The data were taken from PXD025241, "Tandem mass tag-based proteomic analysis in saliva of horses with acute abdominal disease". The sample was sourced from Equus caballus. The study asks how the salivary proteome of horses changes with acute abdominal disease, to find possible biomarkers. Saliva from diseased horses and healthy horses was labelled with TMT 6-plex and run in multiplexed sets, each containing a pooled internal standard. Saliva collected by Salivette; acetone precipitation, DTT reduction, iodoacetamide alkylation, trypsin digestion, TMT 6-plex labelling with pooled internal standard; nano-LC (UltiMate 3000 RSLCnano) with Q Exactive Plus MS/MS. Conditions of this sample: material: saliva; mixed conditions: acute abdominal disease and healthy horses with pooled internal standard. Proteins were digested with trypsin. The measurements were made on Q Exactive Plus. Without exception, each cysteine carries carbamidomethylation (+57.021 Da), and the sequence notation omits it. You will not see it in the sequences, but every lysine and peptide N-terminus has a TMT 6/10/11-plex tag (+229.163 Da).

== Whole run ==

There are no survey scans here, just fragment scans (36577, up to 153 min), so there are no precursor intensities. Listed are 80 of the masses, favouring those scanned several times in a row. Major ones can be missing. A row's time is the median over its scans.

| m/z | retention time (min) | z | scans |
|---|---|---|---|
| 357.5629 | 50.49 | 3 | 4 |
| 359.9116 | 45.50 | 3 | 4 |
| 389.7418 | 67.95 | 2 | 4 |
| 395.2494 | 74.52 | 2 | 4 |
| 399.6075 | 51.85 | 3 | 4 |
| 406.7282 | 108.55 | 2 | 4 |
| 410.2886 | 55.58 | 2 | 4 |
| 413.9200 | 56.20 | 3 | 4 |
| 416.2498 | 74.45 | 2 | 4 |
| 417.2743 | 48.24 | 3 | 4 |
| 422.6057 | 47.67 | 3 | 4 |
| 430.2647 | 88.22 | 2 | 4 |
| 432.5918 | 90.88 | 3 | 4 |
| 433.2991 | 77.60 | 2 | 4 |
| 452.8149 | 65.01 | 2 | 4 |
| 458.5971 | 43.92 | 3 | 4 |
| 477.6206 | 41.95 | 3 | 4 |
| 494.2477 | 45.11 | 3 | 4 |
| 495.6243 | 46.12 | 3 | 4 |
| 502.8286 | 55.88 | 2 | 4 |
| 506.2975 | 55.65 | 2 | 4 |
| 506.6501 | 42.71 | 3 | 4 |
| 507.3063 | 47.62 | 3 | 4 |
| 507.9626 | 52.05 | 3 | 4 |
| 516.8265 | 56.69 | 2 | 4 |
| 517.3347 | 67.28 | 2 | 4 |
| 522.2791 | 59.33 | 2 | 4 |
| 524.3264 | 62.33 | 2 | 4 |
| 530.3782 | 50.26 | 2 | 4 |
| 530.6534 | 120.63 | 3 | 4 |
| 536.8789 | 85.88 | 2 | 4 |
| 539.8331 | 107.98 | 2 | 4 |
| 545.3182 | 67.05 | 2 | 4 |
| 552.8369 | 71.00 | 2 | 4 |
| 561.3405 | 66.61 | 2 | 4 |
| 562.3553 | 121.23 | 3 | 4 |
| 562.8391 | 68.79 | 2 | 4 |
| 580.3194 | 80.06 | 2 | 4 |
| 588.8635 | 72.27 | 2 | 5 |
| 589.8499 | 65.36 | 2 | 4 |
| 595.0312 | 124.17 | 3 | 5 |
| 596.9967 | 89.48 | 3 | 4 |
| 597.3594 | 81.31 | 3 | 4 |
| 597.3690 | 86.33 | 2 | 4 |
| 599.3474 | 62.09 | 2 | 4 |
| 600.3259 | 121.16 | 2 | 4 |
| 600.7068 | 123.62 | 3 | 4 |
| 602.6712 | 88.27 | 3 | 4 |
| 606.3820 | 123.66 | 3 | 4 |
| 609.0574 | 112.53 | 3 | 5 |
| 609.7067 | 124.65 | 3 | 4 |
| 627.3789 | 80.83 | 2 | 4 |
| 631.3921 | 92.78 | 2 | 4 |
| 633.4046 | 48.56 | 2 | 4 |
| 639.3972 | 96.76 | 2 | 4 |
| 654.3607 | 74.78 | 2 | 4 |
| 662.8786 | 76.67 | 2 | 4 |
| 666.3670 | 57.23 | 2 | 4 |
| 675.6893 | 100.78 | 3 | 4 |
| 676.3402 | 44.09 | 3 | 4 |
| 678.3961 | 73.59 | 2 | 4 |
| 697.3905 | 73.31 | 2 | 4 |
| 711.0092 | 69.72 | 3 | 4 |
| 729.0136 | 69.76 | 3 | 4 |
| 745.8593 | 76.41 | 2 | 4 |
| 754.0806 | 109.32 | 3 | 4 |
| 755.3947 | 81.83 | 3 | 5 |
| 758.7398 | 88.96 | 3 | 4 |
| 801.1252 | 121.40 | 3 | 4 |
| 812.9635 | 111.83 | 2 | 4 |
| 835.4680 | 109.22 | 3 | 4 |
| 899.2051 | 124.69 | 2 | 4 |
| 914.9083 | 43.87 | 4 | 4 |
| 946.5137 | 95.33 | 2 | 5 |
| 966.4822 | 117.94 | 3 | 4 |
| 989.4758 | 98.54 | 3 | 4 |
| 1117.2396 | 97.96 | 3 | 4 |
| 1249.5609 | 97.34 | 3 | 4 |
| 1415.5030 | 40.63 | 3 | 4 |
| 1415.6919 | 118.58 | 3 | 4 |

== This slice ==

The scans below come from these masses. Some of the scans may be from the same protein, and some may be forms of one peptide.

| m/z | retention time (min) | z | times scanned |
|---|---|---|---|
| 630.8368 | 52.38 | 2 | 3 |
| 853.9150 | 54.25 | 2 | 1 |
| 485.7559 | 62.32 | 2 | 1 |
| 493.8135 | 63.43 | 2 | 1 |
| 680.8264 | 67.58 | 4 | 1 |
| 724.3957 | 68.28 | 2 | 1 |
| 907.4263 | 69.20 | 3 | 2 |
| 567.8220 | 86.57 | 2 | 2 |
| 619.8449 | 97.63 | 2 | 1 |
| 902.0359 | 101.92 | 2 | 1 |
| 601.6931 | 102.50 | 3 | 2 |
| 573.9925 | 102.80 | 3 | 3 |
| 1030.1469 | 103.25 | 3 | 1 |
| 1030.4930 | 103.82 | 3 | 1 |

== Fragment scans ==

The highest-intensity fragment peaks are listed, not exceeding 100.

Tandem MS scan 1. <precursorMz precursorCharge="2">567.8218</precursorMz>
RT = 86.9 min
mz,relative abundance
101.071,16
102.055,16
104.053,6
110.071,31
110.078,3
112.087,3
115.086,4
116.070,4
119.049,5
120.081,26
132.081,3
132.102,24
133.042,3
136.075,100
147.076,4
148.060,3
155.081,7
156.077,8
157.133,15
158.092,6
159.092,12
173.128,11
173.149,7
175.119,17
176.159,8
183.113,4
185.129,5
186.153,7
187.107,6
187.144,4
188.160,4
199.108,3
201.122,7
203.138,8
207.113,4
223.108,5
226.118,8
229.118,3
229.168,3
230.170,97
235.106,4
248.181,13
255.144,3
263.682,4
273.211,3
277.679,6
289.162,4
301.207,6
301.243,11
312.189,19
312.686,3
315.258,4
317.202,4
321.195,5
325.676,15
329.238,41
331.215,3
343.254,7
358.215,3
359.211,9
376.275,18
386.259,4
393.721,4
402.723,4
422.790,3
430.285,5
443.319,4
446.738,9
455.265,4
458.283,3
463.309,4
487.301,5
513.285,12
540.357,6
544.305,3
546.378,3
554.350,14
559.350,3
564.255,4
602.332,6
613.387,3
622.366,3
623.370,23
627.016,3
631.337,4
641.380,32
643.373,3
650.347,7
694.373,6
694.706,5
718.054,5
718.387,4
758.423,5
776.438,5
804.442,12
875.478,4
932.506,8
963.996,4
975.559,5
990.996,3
Annotation:
132.10: y1
203.14: y2
329.24: b1
554.35: b3
641.38: b4
804.44: b5
875.48: b6
932.51: b7
185.13: y2-H2O
623.37: b4-H2O
301.24: a1
613.39: a4
101.07: imm. Q
136.08: imm. Y
230.17: tag ion
Possible sequences:
* VPQSYAGAL [almost certain, 99%]

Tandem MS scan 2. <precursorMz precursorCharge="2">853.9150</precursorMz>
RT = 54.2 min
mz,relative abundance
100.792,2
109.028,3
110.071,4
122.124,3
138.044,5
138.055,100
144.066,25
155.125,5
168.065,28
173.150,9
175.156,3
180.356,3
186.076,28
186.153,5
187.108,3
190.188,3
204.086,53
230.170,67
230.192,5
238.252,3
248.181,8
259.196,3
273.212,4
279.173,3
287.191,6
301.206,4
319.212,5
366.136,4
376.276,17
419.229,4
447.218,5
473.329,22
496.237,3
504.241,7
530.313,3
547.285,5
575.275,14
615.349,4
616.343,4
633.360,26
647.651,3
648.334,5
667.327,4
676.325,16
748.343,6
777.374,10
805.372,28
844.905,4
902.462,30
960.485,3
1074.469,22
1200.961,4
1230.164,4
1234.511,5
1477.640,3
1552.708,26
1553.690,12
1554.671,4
Annotation:
376.28: y1
473.33: y2
633.36: y3
902.46: y6
287.19: b1
447.22: b2
504.24: b3
575.28: b4
676.33: b5
805.37: b6
1074.47: b9
1234.51: b10
615.35: y3-H2O
616.34: y3-NH3
259.20: a1
419.23: a2
547.29: a4
648.33: a5
777.37: a6
844.91: parent-H2O²⁺
230.17: tag ion
Possible sequences:
* GCGATEPGDCPK [almost certain, 99%]

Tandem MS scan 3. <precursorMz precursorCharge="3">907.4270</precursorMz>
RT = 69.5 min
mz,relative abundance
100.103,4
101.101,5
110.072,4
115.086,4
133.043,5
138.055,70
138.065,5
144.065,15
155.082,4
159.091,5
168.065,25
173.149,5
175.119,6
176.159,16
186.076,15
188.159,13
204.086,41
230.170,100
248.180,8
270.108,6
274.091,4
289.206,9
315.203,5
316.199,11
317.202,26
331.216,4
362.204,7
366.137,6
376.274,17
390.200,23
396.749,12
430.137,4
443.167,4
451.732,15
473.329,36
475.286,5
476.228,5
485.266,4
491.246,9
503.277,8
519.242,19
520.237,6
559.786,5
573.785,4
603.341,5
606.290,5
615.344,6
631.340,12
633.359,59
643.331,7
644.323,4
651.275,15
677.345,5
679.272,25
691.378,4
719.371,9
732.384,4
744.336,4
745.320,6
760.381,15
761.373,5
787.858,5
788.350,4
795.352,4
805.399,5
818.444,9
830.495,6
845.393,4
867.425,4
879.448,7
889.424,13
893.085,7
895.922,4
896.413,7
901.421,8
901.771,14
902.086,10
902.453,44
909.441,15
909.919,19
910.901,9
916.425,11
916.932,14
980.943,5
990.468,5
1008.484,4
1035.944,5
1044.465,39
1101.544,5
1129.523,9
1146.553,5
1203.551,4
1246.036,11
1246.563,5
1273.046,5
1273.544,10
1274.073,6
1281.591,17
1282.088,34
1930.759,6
Compared with scan 2, the neutral mass is about 1013.44 Da heavier. The peaks in common include scan 2's y1, y2, y3 and y6.
Annotation:
376.27: y1
473.33: y2
633.36: y3
805.40: y5
902.45: y6
451.73: y6²⁺
787.86: y13²⁺
916.43: y15²⁺
980.94: y16²⁺
317.20: b1
503.28: b2
631.34: b3
760.38: b4
889.42: b5
990.47: b6
1146.55: b7
573.79: b7²⁺
845.39: b13²⁺
909.92: b14²⁺
1044.47: b17²⁺
615.34: y3-H2O
485.27: b2-H2O
1035.94: b17-NH3²⁺
289.21: a1
475.29: a2
603.34: a3
732.38: a4
901.42: parent-H2O³⁺
901.77: parent-NH3³⁺
270.11: int. PGD
430.14: int. PGDC
443.17: int. PGCGA
133.04: imm. C(cam)
159.09: imm. W
230.17: tag ion
916.93: y15²⁺+i
Possible sequences:
* SWQEETRPGCGATEPGDCPK [highly likely, 90%]

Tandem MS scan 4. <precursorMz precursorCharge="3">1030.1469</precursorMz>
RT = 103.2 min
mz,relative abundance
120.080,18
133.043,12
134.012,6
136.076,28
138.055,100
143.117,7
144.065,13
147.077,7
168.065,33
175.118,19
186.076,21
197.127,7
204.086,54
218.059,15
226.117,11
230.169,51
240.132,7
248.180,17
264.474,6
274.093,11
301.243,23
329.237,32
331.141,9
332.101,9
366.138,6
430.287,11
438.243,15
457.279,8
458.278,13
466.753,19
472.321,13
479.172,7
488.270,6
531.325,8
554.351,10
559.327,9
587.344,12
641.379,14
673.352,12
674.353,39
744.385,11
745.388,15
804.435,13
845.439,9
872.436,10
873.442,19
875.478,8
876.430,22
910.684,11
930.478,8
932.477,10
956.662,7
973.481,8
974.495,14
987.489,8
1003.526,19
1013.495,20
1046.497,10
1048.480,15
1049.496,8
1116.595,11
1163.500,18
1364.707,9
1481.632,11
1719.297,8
Annotation:
175.12: y1
472.32: y4
587.34: y5
876.43: y8
1048.48: y10
1163.50: y11
1481.63: y14
329.24: b1
554.35: b3
641.38: b4
804.44: b5
875.48: b6
932.48: b7
1003.53: b8
1116.60: b9
301.24: a1
331.14: int. LCG
332.10: int. CGN
120.08: imm. F
133.04: imm. C(cam)
136.08: imm. Y
230.17: tag ion
Possible sequences:
* VPQSYAGALCGLCGNFN[Deamidated]GDSSDDLALR at M+1 [more likely than not, 75%]

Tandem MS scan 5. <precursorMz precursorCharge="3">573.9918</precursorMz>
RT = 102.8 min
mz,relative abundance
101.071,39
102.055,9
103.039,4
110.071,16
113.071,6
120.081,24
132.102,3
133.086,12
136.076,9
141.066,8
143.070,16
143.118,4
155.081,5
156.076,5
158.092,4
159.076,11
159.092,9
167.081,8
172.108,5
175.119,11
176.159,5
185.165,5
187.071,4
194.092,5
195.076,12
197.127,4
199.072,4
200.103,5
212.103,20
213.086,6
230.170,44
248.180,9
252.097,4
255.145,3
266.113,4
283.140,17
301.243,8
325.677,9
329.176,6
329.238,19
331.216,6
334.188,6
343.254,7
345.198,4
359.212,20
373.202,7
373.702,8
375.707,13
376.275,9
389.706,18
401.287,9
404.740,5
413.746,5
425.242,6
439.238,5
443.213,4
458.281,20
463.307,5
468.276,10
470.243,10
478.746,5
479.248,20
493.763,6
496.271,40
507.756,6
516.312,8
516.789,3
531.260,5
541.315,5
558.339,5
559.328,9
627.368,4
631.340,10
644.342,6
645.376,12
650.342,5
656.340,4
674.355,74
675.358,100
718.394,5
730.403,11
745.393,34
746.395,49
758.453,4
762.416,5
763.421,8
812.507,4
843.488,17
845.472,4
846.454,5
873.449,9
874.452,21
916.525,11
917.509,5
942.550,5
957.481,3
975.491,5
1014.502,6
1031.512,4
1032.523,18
Annotation:
175.12: y1
401.29: y3
516.31: y4
631.34: y5
730.40: y6
843.49: y7
942.55: y8
359.21: b1
496.27: b2
650.34: b4
325.68: b4²⁺
389.71: b5²⁺
439.24: b6²⁺
158.09: y1-NH3
331.22: a1
468.28: a2
101.07: imm. Q
102.06: imm. E
110.07: imm. H
230.17: tag ion
Possible sequences:
* EHPGQVLVDDILR [almost certain, 99%]

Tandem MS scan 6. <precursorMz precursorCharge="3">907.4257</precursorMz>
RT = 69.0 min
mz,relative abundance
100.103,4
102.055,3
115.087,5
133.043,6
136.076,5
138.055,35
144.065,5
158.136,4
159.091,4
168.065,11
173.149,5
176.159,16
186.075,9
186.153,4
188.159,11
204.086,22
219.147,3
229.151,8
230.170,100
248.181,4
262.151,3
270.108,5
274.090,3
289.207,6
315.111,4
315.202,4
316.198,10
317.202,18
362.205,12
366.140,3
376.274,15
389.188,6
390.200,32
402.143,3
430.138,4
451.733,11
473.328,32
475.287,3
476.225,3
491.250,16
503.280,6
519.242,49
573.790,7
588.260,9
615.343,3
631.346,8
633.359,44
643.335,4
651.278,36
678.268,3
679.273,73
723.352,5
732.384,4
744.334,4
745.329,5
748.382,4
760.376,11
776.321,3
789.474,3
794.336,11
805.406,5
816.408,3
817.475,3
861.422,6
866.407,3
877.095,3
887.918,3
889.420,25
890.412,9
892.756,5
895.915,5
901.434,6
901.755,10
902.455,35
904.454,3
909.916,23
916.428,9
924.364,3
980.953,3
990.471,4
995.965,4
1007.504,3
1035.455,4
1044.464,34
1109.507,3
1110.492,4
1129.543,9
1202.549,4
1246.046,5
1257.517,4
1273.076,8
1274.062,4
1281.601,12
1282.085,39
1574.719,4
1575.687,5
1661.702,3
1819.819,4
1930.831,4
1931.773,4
The same precursor as scan 3. Recurring here: scan 3's y1, y2, y3, y5, y6, y6²⁺, y15²⁺ and y16²⁺.
Annotation:
376.27: y1
473.33: y2
633.36: y3
748.38: y4
805.41: y5
902.46: y6
451.73: y6²⁺
1574.72: y13
916.43: y15²⁺
980.95: y16²⁺
1109.51: y18²⁺
1202.55: y19²⁺
317.20: b1
503.28: b2
631.35: b3
760.38: b4
889.42: b5
990.47: b6
573.79: b7²⁺
909.92: b14²⁺
1044.46: b17²⁺
1129.54: b7-NH3
1035.46: b17-H2O²⁺
289.21: a1
475.29: a2
732.38: a4
901.43: parent-H2O³⁺
901.76: parent-NH3³⁺
270.11: int. PGD
315.11: int. PGC
430.14: int. PGDC
102.06: imm. E
133.04: imm. C(cam)
159.09: imm. W
230.17: tag ion
Possible sequences:
* SWQEETRPGCGATEPGDCPK [highly likely, 90%]

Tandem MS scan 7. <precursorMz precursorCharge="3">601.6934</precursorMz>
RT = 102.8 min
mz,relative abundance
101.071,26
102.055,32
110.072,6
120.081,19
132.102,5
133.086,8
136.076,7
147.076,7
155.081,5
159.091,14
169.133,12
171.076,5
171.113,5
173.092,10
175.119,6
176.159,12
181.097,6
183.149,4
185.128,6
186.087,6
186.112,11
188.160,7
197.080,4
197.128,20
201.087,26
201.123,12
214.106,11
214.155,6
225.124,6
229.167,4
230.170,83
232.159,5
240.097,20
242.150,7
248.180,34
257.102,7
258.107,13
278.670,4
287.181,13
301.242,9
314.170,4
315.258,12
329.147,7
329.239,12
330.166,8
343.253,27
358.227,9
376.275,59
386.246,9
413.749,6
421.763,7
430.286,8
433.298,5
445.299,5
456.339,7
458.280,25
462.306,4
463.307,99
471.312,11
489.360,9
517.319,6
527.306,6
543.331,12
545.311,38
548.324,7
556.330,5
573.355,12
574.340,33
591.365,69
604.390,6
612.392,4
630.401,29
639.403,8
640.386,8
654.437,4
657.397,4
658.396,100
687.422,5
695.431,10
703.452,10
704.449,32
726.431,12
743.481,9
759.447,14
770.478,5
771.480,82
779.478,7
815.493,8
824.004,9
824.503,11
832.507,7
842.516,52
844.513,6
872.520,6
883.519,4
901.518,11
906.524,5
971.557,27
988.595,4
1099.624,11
Annotation:
376.28: y1
463.31: y2
232.16: y2²⁺
591.37: y3
704.45: y4
832.51: y5
343.25: b1
458.28: b2
545.31: b3
658.40: b4
771.48: b5
842.52: b6
971.56: b7
1099.62: b8
445.30: y2-H2O
573.36: y3-H2O
574.34: y3-NH3
287.18: y3-H2O²⁺
687.42: y4-NH3
527.31: b3-H2O
640.39: b4-H2O
824.50: b6-H2O
315.26: a1
430.29: a2
517.32: a3
630.40: a4
743.48: a5
173.09: int. AE-CO
185.13: int. LA
201.09: int. AE
201.12: int. SL
214.16: int. QL-CO
240.10: int. EQ-H2O
242.15: int. QL
258.11: int. EQ
314.17: int. LAE
329.15: int. AEQ
101.07: imm. Q
102.06: imm. E
230.17: tag ion
Possible sequences:
* LDSLLAEQLQSK [almost certain, 99%]

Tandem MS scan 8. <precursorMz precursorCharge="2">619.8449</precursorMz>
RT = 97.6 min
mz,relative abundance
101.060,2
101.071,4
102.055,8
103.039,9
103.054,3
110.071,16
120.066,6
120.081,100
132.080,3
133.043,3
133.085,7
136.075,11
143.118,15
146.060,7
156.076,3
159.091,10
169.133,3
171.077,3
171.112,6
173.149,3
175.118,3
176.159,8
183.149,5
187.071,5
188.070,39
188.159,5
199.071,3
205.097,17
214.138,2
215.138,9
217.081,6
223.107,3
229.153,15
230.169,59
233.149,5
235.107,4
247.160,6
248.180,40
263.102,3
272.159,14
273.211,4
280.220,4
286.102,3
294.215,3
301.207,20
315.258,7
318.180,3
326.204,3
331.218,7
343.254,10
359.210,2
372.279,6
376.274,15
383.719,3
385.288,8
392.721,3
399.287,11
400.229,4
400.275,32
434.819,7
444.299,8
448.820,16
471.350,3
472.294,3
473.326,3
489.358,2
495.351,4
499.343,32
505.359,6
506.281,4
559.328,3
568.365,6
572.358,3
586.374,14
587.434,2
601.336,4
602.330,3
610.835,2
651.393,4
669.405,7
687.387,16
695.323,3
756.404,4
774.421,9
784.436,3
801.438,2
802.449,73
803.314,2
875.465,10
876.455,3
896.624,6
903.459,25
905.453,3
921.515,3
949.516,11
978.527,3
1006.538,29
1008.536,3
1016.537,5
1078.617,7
Annotation:
120.07: y1
233.15: y2
301.21: b1
400.28: b2
499.34: b3
586.37: b4
802.45: b6
949.52: b7
1006.54: b8
102.06: y1-H2O
215.14: y2-H2O
272.16: y3-H2O
568.37: b4-H2O
669.41: b5-H2O
784.44: b6-H2O
273.21: a1
372.28: a2
471.35: a3
610.84: parent-H2O²⁺
318.18: int. FGL
120.08: imm. F
230.17: tag ion
Possible sequences:
* AVVSTDFGLT [almost certain, 99%]

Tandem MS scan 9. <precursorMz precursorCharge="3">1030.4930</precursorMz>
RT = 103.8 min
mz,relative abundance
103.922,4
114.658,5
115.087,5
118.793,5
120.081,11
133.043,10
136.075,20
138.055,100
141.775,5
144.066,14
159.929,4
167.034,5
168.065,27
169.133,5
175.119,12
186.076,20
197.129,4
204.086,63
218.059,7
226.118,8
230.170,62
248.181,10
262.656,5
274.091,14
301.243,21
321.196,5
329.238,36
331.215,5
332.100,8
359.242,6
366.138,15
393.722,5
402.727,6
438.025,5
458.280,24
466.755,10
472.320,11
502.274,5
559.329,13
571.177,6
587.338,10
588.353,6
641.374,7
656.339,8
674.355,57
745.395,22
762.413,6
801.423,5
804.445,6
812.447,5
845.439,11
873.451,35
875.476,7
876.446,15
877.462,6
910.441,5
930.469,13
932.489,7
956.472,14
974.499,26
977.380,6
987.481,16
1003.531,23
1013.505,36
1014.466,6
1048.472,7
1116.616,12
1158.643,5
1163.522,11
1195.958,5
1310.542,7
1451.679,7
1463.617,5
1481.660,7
Annotation:
175.12: y1
359.24: y3
472.32: y4
587.34: y5
876.45: y8
1048.47: y10
329.24: b1
641.37: b4
804.45: b5
875.48: b6
932.49: b7
1003.53: b8
1116.62: b9
1463.62: y14-NH3
301.24: a1
332.10: int. CGN
120.08: imm. F
133.04: imm. C(cam)
136.08: imm. Y
230.17: tag ion
Possible sequences:
* VPQSYAGALCGLCGNFNGDSSDDLALR at M+3 [more likely than not, 75%]
* VPQSYAGALCGLCGNFN[Deamidated]GDSSDDLALR at M+2 [less likely, 10%]
A deamidated peptide is hard to tell from a heavier isotope of the unmodified one.

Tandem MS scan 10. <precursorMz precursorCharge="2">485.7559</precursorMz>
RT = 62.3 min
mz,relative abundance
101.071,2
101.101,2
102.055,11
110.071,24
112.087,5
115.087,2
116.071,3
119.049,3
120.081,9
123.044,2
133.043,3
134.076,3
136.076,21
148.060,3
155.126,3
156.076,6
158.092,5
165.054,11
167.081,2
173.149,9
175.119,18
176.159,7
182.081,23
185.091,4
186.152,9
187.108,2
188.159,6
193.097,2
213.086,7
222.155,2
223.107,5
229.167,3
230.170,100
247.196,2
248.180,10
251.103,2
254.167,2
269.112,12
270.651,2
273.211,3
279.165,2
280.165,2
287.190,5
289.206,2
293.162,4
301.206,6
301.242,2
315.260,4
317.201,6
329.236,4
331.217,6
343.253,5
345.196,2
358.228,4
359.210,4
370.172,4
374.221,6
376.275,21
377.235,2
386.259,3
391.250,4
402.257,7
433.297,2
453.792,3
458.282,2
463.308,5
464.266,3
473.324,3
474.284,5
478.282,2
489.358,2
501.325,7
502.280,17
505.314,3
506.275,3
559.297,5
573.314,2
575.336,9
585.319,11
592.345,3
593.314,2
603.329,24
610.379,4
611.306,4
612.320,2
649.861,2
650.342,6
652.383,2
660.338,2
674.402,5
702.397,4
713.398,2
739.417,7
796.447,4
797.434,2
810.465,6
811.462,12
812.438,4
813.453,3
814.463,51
Annotation:
182.08: y1
269.11: y2
287.19: b1
374.22: b2
502.28: b3
603.33: b4
702.40: b5
251.10: y2-H2O
585.32: b4-H2O
474.28: a3
575.34: a4
674.40: a5
101.07: imm. Q
136.08: imm. Y
230.17: tag ion
Possible sequences:
* GSQTVSY [almost certain, 98%]

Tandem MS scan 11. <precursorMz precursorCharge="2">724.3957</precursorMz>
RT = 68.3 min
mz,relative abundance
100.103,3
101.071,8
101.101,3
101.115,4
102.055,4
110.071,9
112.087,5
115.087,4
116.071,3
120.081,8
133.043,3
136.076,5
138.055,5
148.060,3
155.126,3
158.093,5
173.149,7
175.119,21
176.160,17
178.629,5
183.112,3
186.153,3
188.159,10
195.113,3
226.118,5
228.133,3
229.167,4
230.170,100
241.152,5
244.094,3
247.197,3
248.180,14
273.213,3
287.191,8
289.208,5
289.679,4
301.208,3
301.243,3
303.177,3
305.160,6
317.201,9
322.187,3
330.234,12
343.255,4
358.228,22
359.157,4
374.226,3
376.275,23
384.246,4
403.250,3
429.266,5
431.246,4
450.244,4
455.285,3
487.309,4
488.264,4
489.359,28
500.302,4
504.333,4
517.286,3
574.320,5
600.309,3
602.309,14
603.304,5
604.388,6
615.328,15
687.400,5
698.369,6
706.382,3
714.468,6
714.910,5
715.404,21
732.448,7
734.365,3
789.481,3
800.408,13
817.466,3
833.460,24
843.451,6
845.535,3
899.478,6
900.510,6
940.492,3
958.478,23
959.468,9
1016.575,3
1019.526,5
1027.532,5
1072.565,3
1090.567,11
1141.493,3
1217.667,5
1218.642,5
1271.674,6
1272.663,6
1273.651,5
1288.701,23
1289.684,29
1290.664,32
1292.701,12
Annotation:
175.12: y1
322.19: y2
833.46: y7
1019.53: y9
1090.57: y10
358.23: b1
429.27: b2
500.30: b3
615.33: b4
800.41: b6
899.48: b7
1027.53: b8
158.09: y1-NH3
305.16: y2-NH3
330.23: a1
244.09: int. ADG
101.07: imm. Q
112.09: imm. R-NH3
120.08: imm. F
230.17: tag ion
Possible sequences:
* QAADGQVQVFR [almost certain, 99%]

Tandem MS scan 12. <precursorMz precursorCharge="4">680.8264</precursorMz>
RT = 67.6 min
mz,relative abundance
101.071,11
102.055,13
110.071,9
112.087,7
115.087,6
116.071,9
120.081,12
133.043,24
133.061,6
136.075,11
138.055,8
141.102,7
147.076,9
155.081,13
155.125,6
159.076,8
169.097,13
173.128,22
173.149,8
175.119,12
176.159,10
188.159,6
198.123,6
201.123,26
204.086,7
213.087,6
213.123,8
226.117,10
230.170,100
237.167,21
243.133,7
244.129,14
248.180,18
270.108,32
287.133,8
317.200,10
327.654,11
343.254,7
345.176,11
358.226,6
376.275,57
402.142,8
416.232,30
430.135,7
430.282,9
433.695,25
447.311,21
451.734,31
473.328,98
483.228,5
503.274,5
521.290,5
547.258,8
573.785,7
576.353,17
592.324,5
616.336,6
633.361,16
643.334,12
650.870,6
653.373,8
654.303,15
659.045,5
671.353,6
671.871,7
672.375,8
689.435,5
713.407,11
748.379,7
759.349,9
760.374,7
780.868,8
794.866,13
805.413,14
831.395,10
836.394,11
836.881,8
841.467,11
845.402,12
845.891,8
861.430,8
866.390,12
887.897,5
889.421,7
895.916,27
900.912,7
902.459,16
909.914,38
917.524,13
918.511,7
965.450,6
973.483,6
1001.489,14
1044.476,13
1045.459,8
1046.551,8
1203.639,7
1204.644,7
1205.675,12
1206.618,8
Same neutral mass as scan 3, at another charge, but 2 min earlier. Shared peaks include that scan's b14²⁺, b17²⁺, y1, y2, y3, y5, y6 and y6²⁺.
Annotation:
376.28: y1
473.33: y2
237.17: y2²⁺
633.36: y3
748.38: y4
805.41: y5
902.46: y6
451.73: y6²⁺
654.30: y16³⁺
1045.46: y17²⁺
317.20: b1
503.27: b2
760.37: b4
889.42: b5
573.79: b7²⁺
759.35: b11²⁺
794.87: b12²⁺
845.40: b13²⁺
909.91: b14²⁺
1044.48: b17²⁺
616.34: y3-NH3
836.39: b13-H2O²⁺
836.88: b13-NH3²⁺
900.91: b14-H2O²⁺
861.43: a5
270.11: int. PGD
430.14: int. PGDC
101.07: imm. Q
102.06: imm. E
112.09: imm. R-NH3
133.04: imm. C(cam)
230.17: tag ion
Possible sequences:
* SWQEETRPGCGATEPGDCPK [almost certain, 99%]

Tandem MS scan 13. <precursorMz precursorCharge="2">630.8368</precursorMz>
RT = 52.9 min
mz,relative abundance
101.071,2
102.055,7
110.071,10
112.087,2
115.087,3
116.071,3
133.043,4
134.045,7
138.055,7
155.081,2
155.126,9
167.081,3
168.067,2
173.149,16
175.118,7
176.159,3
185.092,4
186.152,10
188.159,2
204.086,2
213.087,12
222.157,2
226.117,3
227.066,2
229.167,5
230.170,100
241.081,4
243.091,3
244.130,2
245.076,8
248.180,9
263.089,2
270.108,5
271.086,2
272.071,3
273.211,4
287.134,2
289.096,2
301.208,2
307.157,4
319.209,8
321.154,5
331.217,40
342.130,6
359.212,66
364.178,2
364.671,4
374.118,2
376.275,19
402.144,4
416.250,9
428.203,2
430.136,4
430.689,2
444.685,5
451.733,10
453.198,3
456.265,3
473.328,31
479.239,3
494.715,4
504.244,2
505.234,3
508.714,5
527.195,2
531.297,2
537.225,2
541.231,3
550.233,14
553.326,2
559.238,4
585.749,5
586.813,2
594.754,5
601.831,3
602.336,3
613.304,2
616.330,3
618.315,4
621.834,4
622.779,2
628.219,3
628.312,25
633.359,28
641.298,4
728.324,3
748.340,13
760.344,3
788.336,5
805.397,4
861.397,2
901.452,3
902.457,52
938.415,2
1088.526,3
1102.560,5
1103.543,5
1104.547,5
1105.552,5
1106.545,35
Relative to scan 2, the neutral mass is about 446.16 Da lighter. Shared peaks include scan 2's y1, y2, y3 and y6. Moved by the same mass: scan 2's b6 to 359.21 (b1 here), b9 to 628.31 (b4 here).
Annotation:
376.28: y1
473.33: y2
633.36: y3
805.40: y5
902.46: y6
451.73: y6²⁺
359.21: b1
456.27: b2
628.31: b4
788.34: b5
616.33: y3-NH3
331.22: a1
760.34: a5
621.83: parent-H2O²⁺
270.11: int. PGD
430.14: int. PGDC
102.06: imm. E
133.04: imm. C(cam)
230.17: tag ion
Possible sequences:
* EPGDCPK [highly likely, 85%]

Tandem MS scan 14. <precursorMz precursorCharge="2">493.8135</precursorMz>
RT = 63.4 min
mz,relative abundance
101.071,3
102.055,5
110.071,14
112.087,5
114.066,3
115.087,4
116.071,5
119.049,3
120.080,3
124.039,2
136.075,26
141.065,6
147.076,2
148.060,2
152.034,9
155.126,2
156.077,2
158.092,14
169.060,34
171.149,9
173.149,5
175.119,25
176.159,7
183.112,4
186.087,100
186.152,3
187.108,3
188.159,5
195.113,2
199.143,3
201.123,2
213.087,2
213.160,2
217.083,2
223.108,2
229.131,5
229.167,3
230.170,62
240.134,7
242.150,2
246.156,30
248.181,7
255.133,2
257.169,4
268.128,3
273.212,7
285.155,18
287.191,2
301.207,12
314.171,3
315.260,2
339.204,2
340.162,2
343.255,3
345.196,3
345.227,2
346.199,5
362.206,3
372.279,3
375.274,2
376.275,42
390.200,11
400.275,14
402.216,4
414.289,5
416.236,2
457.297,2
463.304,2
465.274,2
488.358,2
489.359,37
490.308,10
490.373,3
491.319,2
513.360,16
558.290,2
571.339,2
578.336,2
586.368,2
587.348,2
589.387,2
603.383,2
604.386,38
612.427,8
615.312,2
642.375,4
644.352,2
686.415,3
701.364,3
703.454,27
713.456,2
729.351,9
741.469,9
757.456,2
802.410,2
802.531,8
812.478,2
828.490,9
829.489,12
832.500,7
Annotation:
175.12: y1
246.16: y2
587.35: y5
686.42: y6
301.21: b1
400.28: b2
513.36: b3
612.43: b4
741.47: b5
158.09: y1-NH3
229.13: y2-NH3
273.21: a1
372.28: a2
102.06: imm. E
112.09: imm. R-NH3
230.17: tag ion
Possible sequences:
* AVIVEAR [highly likely, 95%]

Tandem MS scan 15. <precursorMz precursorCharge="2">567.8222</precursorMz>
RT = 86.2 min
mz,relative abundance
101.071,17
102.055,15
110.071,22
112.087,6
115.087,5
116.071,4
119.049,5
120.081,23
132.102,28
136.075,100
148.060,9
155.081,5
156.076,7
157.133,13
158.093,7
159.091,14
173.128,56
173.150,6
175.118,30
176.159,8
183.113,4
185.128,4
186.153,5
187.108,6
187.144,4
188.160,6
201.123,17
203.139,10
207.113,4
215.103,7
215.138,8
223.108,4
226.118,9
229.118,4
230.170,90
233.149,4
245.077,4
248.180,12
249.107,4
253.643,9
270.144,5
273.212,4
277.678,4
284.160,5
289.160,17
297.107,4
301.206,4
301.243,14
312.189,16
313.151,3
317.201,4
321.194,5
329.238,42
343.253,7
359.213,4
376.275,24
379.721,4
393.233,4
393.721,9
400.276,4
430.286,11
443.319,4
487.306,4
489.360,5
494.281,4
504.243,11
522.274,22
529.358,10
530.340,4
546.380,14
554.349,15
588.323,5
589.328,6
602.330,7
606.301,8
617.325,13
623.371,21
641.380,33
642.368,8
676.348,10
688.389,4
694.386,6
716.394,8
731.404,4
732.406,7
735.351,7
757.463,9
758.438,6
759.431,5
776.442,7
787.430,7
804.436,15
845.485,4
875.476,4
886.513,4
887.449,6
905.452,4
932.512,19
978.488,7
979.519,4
Same precursor as scan 1. Recurring here: scan 1's b1, b3, b4, b5, b6, b7, y1 and y2.
Annotation:
132.10: y1
203.14: y2
329.24: b1
554.35: b3
641.38: b4
804.44: b5
875.48: b6
932.51: b7
185.13: y2-H2O
623.37: b4-H2O
787.43: b5-NH3
301.24: a1
313.15: int. PQS
101.07: imm. Q
136.08: imm. Y
230.17: tag ion
Possible sequences:
* VPQSYAGAL [almost certain, 99%]

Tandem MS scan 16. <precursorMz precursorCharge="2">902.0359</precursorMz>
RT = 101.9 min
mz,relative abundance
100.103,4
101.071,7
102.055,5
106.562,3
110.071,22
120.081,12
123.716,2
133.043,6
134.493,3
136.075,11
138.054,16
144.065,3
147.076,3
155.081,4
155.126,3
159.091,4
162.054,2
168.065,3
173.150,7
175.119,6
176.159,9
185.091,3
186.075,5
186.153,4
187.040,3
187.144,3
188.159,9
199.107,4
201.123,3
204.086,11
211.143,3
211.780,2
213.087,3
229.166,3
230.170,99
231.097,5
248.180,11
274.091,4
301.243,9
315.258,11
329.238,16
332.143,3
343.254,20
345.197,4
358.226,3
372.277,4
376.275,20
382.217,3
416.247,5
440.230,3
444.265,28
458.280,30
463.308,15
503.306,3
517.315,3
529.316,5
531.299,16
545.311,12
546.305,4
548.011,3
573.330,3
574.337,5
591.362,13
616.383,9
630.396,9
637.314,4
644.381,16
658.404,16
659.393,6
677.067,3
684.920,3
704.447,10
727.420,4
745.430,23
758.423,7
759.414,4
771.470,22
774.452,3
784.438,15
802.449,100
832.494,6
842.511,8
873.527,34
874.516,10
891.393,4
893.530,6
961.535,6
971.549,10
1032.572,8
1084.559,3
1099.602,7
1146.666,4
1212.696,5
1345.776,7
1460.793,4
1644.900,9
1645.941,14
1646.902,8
Same neutral mass as scan 7, in a different charge state. Shared peaks include scan 7's b6, b7, b8, y1, y2, y3, y4 and y5.
Annotation:
376.28: y1
463.31: y2
591.36: y3
704.45: y4
832.49: y5
961.54: y6
1032.57: y7
573.33: y8²⁺
1345.78: y10
1460.79: y11
343.25: b1
458.28: b2
545.31: b3
658.40: b4
771.47: b5
842.51: b6
971.55: b7
1099.60: b8
1212.70: b9
574.34: y3-NH3
315.26: a1
517.32: a3
630.40: a4
893.53: parent-NH3²⁺
101.07: imm. Q
102.06: imm. E
230.17: tag ion
Possible sequences:
* LDSLLAEQLQSK [almost certain, 99%]

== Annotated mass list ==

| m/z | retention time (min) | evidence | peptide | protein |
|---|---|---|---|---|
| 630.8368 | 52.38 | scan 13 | EPGDCPK | FCGBP |
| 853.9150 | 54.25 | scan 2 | GCGATEPGDCPK | FCGBP |
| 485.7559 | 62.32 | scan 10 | GSQTVSY | FCGBP |
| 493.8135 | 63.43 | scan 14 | AVIVEAR | FCGBP |
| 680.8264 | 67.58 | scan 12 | SWQEETRPGCGATEPGDCPK | FCGBP |
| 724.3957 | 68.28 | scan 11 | QAADGQVQVFR | FCGBP |
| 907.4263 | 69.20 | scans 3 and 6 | SWQEETRPGCGATEPGDCPK | FCGBP |
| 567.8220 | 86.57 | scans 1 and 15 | VPQSYAGAL | FCGBP |
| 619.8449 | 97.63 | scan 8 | AVVSTDFGLT | FCGBP |
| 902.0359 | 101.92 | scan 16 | LDSLLAEQLQSK | FCGBP |
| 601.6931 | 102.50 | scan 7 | LDSLLAEQLQSK | FCGBP |
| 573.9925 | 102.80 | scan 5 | EHPGQVLVDDILR | FCGBP |
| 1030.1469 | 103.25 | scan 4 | VPQSYAGALCGLCGNFN[Deamidated]GDSSDDLALR at M+1 (uncertain) | FCGBP, if the peptide is right |
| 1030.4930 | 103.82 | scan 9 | VPQSYAGALCGLCGNFNGDSSDDLALR at M+3 (uncertain) | FCGBP |

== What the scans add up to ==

- Scans 1, 2, 3, 5, 6, 7, 8, 9, 10, 11, 12, 13, 14, 15 and 16: 11 peptides of Fc gamma binding protein (FCGBP, A0A3Q2I7S8). These scans cover residues 616-622, 625-631, 640-652, 657-667, 672-681, 694-720 and 734-765 of its 2702 residues. Scan 4 may belong here too.